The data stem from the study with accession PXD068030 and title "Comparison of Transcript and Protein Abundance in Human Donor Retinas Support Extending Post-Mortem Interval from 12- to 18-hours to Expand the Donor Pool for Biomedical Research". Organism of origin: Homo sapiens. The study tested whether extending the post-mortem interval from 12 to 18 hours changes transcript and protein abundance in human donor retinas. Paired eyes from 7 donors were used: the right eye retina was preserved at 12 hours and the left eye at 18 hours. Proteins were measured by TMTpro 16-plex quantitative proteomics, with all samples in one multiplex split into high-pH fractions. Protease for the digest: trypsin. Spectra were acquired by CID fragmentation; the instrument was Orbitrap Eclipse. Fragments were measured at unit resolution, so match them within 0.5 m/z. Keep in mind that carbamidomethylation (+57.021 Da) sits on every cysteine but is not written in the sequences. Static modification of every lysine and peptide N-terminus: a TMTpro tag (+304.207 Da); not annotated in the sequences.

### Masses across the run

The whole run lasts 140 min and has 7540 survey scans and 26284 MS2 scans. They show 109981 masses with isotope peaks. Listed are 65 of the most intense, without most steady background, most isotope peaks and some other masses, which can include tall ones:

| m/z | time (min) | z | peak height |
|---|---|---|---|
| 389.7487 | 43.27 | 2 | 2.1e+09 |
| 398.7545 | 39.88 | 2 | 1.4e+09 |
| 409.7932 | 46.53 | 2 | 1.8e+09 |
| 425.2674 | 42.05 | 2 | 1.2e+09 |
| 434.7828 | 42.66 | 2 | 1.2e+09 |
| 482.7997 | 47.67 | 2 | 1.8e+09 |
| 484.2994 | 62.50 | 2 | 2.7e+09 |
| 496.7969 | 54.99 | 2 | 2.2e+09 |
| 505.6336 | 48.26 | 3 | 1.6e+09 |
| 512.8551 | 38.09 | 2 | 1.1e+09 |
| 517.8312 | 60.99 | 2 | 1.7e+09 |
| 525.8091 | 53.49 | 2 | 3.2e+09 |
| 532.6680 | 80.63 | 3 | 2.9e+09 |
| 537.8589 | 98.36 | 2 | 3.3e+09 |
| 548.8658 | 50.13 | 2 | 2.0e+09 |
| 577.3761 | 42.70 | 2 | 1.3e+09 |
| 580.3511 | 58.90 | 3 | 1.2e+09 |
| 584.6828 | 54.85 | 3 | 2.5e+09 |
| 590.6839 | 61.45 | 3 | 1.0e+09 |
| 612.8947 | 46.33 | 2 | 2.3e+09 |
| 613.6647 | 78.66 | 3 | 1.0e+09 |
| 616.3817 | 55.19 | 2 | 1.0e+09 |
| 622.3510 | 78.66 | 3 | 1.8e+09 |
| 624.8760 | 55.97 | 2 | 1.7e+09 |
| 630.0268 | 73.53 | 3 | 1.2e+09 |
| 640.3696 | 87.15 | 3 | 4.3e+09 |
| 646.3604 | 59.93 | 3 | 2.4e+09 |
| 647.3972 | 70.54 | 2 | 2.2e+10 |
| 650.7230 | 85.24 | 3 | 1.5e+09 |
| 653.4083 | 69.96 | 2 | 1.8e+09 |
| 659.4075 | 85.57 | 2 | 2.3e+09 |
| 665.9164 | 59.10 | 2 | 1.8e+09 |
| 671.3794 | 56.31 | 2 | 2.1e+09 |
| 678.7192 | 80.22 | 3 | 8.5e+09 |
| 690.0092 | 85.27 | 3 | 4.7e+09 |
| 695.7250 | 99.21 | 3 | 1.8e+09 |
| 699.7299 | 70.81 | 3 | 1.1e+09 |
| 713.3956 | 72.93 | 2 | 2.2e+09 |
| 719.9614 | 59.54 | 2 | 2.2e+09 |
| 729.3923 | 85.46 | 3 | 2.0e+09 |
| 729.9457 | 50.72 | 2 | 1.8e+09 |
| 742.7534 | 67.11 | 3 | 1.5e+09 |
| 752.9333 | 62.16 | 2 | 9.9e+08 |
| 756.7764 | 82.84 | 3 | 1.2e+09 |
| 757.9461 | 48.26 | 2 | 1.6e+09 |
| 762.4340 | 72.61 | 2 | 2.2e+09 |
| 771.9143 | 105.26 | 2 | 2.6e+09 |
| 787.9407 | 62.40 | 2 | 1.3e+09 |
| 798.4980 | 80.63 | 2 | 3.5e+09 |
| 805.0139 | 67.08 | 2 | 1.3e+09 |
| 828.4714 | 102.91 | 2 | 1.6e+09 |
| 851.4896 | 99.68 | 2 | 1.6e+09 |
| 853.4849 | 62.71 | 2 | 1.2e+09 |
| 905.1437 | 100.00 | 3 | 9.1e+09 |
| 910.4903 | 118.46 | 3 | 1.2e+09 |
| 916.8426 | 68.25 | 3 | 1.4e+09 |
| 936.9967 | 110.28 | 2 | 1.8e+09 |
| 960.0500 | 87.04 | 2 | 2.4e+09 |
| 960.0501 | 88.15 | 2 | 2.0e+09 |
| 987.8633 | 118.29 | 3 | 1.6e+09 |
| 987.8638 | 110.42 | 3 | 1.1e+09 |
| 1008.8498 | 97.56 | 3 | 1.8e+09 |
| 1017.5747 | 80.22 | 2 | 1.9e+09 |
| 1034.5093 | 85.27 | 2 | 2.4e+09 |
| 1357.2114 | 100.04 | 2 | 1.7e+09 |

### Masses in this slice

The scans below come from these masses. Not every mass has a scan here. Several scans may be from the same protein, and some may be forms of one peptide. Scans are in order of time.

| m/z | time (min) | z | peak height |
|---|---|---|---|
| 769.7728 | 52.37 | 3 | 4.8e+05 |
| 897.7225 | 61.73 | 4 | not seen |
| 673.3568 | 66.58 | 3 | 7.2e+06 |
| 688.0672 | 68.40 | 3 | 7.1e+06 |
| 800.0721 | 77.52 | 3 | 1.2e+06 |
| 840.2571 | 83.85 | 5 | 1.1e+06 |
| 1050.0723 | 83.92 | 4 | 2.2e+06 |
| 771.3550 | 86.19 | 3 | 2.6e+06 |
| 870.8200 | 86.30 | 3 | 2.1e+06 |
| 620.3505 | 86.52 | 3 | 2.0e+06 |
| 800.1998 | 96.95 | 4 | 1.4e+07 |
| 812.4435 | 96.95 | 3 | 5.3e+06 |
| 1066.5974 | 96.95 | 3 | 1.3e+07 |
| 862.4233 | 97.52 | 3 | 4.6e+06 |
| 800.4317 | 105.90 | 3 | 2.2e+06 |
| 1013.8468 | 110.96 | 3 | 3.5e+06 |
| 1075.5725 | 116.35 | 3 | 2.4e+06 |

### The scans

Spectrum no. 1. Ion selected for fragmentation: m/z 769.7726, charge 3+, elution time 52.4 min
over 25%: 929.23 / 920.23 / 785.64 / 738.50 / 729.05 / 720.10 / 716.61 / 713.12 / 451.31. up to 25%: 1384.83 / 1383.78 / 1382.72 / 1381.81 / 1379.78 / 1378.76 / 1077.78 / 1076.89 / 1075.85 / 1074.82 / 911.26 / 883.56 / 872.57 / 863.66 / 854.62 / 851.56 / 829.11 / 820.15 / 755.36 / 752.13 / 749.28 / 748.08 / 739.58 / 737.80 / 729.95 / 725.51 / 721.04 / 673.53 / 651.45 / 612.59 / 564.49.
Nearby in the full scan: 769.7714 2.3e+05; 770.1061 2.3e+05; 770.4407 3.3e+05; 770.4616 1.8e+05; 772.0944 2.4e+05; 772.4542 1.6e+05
Labelled peaks:
y1 +K: 451.31
y2 +L: 564.49
y3 +S: 651.45
y4 +S: 738.50
y5 +I: 851.56
y10^2: 713.12
b3 +AHV: 612.59
b4 +I: 725.51
b6 +GT: 883.56
b11^2: 729.05
b12^2 +I: 785.64
b13^2 +S: 829.11
b14^2 +S: 872.57
b15^2 +L: 929.23
b11-H2O^2: 720.10
b13-H2O^2: 820.15
b14-H2O^2: 863.66
b15-H2O^2: 920.23
y4 13C: 739.58
Ranking:
* AHVIGTPCSTQISSLK 99%

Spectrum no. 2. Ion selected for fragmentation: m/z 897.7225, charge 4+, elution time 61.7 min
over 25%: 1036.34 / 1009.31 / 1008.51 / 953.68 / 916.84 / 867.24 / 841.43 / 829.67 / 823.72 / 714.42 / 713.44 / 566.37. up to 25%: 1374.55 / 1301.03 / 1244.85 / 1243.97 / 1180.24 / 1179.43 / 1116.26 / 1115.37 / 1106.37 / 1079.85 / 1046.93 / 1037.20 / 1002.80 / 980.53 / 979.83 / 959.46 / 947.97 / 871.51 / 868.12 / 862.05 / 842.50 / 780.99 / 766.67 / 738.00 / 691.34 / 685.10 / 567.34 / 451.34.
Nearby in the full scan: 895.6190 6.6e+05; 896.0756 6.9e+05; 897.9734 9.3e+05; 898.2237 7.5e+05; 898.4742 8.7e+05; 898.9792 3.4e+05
Labelled peaks:
y1 +K: 451.34
y2 +D: 566.37
y3 +F: 713.44
y4 +Q: 841.43
b7^2: 685.10
b8^2 +Y: 766.67
b9^2 +N: 823.72
b10^2 +S: 867.24
b12^2 +PQ: 979.83
b13^2 +L: 1036.34
b14^2 +S: 1079.85
b15^2 +A: 1115.37
b16^2 +Q: 1179.43
b17^2 +E: 1243.97
b18^2 +N: 1301.03
b19^2 +F: 1374.55
b15-H2O^2: 1106.37
y2 13C: 567.34
y4 13C: 842.50
Ranking:
* AKPTCTTYNSPQLSAQENFQFDK 99%

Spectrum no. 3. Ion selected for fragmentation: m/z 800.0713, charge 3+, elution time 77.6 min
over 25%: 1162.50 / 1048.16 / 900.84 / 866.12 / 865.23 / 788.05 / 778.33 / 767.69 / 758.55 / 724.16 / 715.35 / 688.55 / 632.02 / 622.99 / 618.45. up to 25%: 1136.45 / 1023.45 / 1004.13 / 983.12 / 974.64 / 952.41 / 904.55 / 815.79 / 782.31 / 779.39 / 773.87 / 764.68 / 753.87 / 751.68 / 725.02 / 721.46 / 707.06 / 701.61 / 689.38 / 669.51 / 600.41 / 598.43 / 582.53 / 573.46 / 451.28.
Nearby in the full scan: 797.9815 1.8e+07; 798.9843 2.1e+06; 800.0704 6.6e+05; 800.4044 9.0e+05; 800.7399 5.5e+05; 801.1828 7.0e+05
Labelled peaks:
y6: 721.46
y7 +G: 778.33
y8 +S: 865.23
y9 +S: 952.41
y10 +A: 1023.45
y11 +L: 1136.45
y12^2 +V: 618.45
b5: 904.55
b10^2: 688.55
b11^2 +A: 724.16
b12^2 +S: 767.69
b17^2: 983.12
b12-H2O^2: 758.55
y7 13C: 779.39
y8 13C: 866.12
Ranking:
* VSWNITGTVLASSGDDGCVR 90%

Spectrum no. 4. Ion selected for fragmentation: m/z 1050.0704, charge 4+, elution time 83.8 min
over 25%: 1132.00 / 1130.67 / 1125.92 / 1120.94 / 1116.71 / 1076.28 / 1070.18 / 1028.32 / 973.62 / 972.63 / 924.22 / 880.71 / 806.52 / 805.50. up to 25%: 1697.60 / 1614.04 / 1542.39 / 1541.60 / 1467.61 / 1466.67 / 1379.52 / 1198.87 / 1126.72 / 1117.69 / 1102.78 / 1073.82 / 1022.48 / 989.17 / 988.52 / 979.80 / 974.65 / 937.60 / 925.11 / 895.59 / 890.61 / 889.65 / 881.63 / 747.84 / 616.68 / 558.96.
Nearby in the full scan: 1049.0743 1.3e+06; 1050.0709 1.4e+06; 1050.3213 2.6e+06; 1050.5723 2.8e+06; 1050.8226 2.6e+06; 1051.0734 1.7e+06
Labelled peaks:
y4: 805.50
y7 +PTI: 1116.71
y7^2: 558.96
y10^2 +PNK: 880.71
y11^2 +S: 924.22
y12^2 +E: 988.52
y14^2 +TY: 1120.94
y16^2 +GV: 1198.87
y24^3: 1076.28
b6: 972.63
b16^2: 979.80
b23^2: 1541.60
b18-H2O^2: 1102.78
y13^2 or y24-H2O^3: 1070.18
y4 13C: 806.52
b6 13C: 973.62
y7 13C: 1117.69
Ranking:
* VVQDLIPWDAGTDSGVTYESPNKPTIPQEK 90%

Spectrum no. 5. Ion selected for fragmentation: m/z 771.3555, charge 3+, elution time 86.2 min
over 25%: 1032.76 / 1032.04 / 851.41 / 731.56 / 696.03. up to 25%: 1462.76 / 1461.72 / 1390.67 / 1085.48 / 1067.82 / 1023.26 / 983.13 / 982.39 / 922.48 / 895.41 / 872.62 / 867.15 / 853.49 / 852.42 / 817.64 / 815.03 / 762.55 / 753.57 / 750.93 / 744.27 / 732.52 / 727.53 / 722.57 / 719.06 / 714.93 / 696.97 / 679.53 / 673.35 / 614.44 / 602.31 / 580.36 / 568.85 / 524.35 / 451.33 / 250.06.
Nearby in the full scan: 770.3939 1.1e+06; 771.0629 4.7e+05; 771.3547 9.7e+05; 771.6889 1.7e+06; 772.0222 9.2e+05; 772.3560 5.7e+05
Labelled peaks:
y2 +AC: 250.06
y8: 851.41
y9 +A: 922.48
y10 +Y: 1085.48
b5: 895.41
b8^2 +TCA: 614.44
b9 +Y: 1390.67
b9^2: 696.03
b10 +A: 1461.72
b10^2: 731.56
b15^2: 982.39
b16^2 +V: 1032.04
b17^2 +A: 1067.82
b10-H2O^2: 722.57
b16-H2O^2: 1023.26
a2: 451.33
y8 13C: 852.42
b10 13C: 1462.76
Ranking:
* SSWVMTCAYAPSGNFVAC 90%

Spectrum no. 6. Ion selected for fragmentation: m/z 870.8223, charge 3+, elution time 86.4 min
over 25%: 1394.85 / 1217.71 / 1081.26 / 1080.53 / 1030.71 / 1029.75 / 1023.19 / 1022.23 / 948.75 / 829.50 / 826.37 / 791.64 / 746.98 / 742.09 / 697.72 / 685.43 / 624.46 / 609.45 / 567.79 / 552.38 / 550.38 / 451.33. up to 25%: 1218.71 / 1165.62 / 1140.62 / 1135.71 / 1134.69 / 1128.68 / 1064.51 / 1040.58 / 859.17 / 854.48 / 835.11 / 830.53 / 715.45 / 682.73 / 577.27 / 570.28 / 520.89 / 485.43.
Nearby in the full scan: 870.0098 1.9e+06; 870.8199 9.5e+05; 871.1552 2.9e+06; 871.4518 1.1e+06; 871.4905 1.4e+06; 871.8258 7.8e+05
Labelled peaks:
y1 +K: 451.33
y2 +T: 552.38
y3 +Y: 715.45
y4 +N: 829.50
y7 +VSL: 1128.68
b5: 854.48
b6 +W: 1040.58
b6^2: 520.89
b7^2 +V: 570.28
b9^2 +N(+0.98)D: 685.43
b10^2 +I: 742.09
b11^2 +V: 791.64
b12^2 +S: 835.11
b14^2 +LN: 948.75
b16^2 +YT: 1080.53
y6 or b15^2: 1029.75
y4 13C: 830.53
Ranking:
* HDIIAWVN(+0.98)DIVSLNYTK 95%

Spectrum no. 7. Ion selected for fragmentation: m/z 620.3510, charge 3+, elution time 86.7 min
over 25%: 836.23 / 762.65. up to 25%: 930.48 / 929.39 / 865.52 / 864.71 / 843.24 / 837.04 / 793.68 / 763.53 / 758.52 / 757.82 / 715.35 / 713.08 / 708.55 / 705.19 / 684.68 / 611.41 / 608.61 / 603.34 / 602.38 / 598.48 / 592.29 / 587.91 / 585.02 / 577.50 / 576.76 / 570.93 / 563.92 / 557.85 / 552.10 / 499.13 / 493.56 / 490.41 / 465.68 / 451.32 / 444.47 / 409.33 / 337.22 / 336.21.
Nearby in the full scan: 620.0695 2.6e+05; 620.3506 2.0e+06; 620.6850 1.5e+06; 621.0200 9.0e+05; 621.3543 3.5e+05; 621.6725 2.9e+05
Labelled peaks:
y3 +FGL: 336.21
y10: 929.39
b13^2: 762.65
b14^2 +F: 836.23
b15^2 +G: 864.71
Ranking:
* ITQAVLGAHDGGVFGL 99%

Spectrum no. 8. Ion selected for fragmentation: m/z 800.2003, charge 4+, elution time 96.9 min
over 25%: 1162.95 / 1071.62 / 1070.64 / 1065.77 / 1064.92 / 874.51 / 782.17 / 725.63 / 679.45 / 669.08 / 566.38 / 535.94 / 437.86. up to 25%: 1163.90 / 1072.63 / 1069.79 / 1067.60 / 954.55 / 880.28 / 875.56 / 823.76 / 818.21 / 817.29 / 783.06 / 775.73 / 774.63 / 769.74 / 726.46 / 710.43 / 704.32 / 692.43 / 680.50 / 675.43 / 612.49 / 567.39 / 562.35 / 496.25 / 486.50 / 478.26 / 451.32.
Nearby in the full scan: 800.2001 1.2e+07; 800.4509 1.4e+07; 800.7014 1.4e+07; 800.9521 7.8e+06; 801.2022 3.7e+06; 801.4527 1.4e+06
Labelled peaks:
y1 +K: 451.32
y2 +D: 566.38
y3 +L: 679.45
y12^2: 817.29
y17^2: 1064.92
y19^2 +PV: 1162.95
b2 +EQ: 562.35
b3 +L: 675.43
b5 +QA: 874.51
b5^2: 437.86
b7 +PV: 1070.64
b7^2: 535.94
b6-NH3: 954.55
y2 13C: 567.39
y3 13C: 680.50
b7 13C: 1071.62
Ranking:
* EQLQAPVPPDSVPSLQNMGLLLDK 90%

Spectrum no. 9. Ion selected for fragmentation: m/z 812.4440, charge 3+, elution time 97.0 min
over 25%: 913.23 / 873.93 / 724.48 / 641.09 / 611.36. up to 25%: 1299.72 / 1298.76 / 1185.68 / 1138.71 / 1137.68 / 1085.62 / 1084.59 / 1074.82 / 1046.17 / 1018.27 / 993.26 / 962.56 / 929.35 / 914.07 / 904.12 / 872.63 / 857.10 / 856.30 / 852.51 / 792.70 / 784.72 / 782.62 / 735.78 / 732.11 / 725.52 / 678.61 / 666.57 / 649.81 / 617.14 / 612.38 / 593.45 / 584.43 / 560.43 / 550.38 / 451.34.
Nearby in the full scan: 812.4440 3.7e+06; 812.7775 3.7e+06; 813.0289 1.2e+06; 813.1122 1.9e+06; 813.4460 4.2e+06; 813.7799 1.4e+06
Labelled peaks:
y1 +K: 451.34
y2 +C: 611.36
y3 +L: 724.48
y4 +Q: 852.51
y7 +GDL: 1137.68
b6: 1084.59
b7 +T: 1185.68
b8 +I: 1298.76
b8^2: 649.81
b9^2 +G: 678.61
b11^2 +DL: 792.70
b13^2 +QL: 913.23
b14^2 +C: 993.26
y7-H2O^2: 560.43
b7-H2O^2: 584.43
b8-H2O^2: 641.09
b13-H2O^2: 904.12
b7^2 or y2-H2O: 593.45
y2 13C: 612.38
y3 13C: 725.52
b6 13C: 1085.62
y7 13C: 1138.71
b8 13C: 1299.72
Ranking:
* FEQDFLTIGDLQLCK 99%

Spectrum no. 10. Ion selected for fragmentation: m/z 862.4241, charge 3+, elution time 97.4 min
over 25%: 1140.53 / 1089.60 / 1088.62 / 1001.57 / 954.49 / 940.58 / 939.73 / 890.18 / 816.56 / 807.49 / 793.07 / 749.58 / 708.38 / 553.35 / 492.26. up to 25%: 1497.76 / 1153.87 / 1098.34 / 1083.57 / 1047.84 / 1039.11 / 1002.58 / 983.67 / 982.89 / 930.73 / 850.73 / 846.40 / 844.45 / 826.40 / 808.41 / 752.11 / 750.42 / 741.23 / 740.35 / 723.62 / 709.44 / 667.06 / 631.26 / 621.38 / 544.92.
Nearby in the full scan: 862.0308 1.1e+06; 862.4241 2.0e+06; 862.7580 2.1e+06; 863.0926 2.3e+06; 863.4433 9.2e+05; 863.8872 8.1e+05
Labelled peaks:
y4: 492.26
y5 +E: 621.38
y6 +S: 708.38
y7 +V: 807.49
y8 +F: 954.49
y9 +E: 1083.57
y10 +G: 1140.53
y13 +PM(+15.99)L: 1497.76
y13^2: 749.58
y14^2 +S: 793.07
b2 +TF: 553.35
b6: 1001.57
b7 +S: 1088.62
b9^2 +PM(+15.99): 667.06
b10^2 +L: 723.62
b11^2 +G: 752.11
b12^2 +E: 816.56
b13^2 +F: 890.18
b14^2 +V: 939.73
b15^2 +S: 982.89
b16^2 +E: 1047.84
b17^2 +T: 1098.34
y13-H2O^2: 740.35
b18-H2O^2: 1153.87
y6 13C: 709.44
y7 13C: 808.41
b6 13C: 1002.58
b7 13C: 1089.60
Ranking:
* TFPGFFSPM(+15.99)LGEFVSETESR 99%

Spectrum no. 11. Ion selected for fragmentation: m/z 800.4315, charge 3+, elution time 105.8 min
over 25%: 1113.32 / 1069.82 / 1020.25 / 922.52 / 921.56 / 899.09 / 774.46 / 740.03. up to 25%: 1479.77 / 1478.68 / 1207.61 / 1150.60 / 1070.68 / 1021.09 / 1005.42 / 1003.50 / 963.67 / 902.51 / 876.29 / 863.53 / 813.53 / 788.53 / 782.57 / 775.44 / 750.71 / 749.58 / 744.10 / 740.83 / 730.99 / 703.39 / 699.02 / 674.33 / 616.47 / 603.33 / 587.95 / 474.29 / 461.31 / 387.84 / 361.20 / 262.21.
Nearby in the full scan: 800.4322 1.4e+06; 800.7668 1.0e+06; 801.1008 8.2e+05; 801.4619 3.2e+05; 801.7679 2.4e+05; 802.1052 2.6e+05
Labelled peaks:
y2 +SR: 262.21
y3 +V: 361.20
y4 +I: 474.29
y5 +E: 603.33
y6 +A: 674.33
y8 +DL: 902.51
y9 +T: 1003.50
y10 +F: 1150.60
y11 +G: 1207.61
y14 +PSS: 1478.68
y14^2: 740.03
y15^2 +F: 813.53
b4: 703.39
b5 +A: 774.46
b5^2: 387.84
b6 +F: 921.56
b6^2: 461.31
b11^2: 699.02
b12^2 +T: 749.58
b14^2 +DL: 863.53
b15^2 +A: 899.09
b16^2 +E: 963.67
b17^2 +I: 1020.25
b18^2 +V: 1069.82
b19^2 +S: 1113.32
y14-H2O^2: 730.99
b10-H2O^2: 616.47
b5 13C: 775.44
b6 13C: 922.52
Ranking:
* ADVLAFPSSGFTDLAEIVSR 99%

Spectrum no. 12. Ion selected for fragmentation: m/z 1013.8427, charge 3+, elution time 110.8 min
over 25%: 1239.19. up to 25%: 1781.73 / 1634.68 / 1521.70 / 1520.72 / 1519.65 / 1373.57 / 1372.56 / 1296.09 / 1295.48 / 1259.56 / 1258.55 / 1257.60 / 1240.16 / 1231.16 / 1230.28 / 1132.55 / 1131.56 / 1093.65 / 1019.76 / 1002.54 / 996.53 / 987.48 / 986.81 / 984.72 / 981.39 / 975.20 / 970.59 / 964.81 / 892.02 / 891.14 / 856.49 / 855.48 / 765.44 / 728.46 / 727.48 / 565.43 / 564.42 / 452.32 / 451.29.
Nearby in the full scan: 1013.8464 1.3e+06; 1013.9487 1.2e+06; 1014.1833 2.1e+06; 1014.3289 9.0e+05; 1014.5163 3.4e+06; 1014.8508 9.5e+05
Labelled peaks:
y1 +K: 451.29
y2 +L: 564.42
y3 +Y: 727.48
y4 +Q: 855.48
y5 +F: 1002.54
y6 +E: 1131.56
y7 +Q: 1259.56
y9 +NF: 1520.72
b4: 765.44
b8: 1257.60
b9 +D: 1372.56
b10 +F: 1519.65
b12^2 +NF: 891.14
y1 13C: 452.32
y2 13C: 565.43
y3 13C: 728.46
y6 13C: 1132.55
b8 13C: 1258.55
y9 13C: 1521.70
Ranking:
* LLAYDDDFDFNFQEFQYLK 90%

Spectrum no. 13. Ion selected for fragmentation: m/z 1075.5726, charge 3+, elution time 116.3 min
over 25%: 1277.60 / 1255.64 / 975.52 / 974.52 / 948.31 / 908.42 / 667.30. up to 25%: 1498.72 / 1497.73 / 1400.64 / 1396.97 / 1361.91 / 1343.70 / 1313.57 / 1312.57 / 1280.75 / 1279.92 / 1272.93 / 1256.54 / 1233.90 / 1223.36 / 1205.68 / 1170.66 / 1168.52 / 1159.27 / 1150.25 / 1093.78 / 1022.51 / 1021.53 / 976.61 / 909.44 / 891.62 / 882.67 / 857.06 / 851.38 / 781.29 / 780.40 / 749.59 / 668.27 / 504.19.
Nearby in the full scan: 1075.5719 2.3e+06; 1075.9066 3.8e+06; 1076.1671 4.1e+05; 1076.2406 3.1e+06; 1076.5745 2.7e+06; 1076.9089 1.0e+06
Labelled peaks:
y4: 504.19
y5 +Y: 667.30
y6 +L: 780.40
y7 +A: 851.38
y8 +G: 908.42
y9 +I: 1021.53
y10 +F: 1168.52
y11 +S: 1255.64
y12 +G: 1312.57
b7: 974.52
b9 +PV: 1170.66
b12 +DLV: 1497.73
b12^2: 749.59
b15^2 +GGT: 857.06
b21^2: 1159.27
b23^2 +GA: 1223.36
b24^2 +L: 1279.92
b26^2 +YA: 1396.97
b16-H2O^2: 891.62
b20-H2O^2: 1093.78
b21-H2O^2: 1150.25
y5 13C: 668.27
y6 13C: 781.29
y8 13C: 909.44
b7 13C: 975.52
y9 13C: 1022.51
y11 13C: 1256.54
y12 13C: 1313.57
b12 13C: 1498.72
Ranking:
* ALEEAGVPVDLVGGTSIGSFIGALYAEER 90%

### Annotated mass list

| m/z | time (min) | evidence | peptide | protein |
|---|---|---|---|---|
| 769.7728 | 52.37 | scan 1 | AHVIGTPCSTQISSLK | OMG |
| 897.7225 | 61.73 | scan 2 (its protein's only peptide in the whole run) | AKPTCTTYNSPQLSAQENFQFDK | MEAK7 (rests on one peptide) |
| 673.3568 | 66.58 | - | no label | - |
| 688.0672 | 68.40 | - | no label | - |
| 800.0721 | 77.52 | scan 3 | VSWNITGTVLASSGDDGCVR | SEH1L |
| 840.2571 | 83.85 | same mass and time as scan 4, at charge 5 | VVQDLIPWDAGTDSGVTYESPNKPTIPQEK | SPON1 |
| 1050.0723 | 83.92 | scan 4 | VVQDLIPWDAGTDSGVTYESPNKPTIPQEK | SPON1 |
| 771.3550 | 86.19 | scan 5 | SSWVMTCAYAPSGNFVAC | GNB2 (or a close relative) |
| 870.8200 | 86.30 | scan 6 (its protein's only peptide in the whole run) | HDIIAWVN(+0.98)DIVSLNYTK | MAPRE2 (rests on one peptide) |
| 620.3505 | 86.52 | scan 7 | ITQAVLGAHDGGVFGL | EML2 |
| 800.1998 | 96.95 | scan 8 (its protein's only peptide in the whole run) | EQLQAPVPPDSVPSLQNMGLLLDK | PBXIP1 (rests on one peptide) |
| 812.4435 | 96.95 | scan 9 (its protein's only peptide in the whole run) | FEQDFLTIGDLQLCK | PANK2 (rests on one peptide) |
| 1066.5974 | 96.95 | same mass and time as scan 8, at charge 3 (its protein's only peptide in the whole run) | EQLQAPVPPDSVPSLQNMGLLLDK | PBXIP1 (rests on one peptide) |
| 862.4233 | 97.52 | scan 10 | TFPGFFSPM(+15.99)LGEFVSETESR | FGA |
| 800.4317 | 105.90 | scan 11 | ADVLAFPSSGFTDLAEIVSR | PNPLA6 |
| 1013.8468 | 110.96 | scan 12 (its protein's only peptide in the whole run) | LLAYDDDFDFNFQEFQYLK | MOXD1 (rests on one peptide) |
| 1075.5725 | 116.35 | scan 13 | ALEEAGVPVDLVGGTSIGSFIGALYAEER | PNPLA6 |

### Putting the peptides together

- Scans 11 and 13: 2 peptides of Patatin-like phospholipase domain-containing protein 6 (PNPLA6, Q8IY17). These scans cover residues 999-1027 and 1281-1300 of its 1375 residues.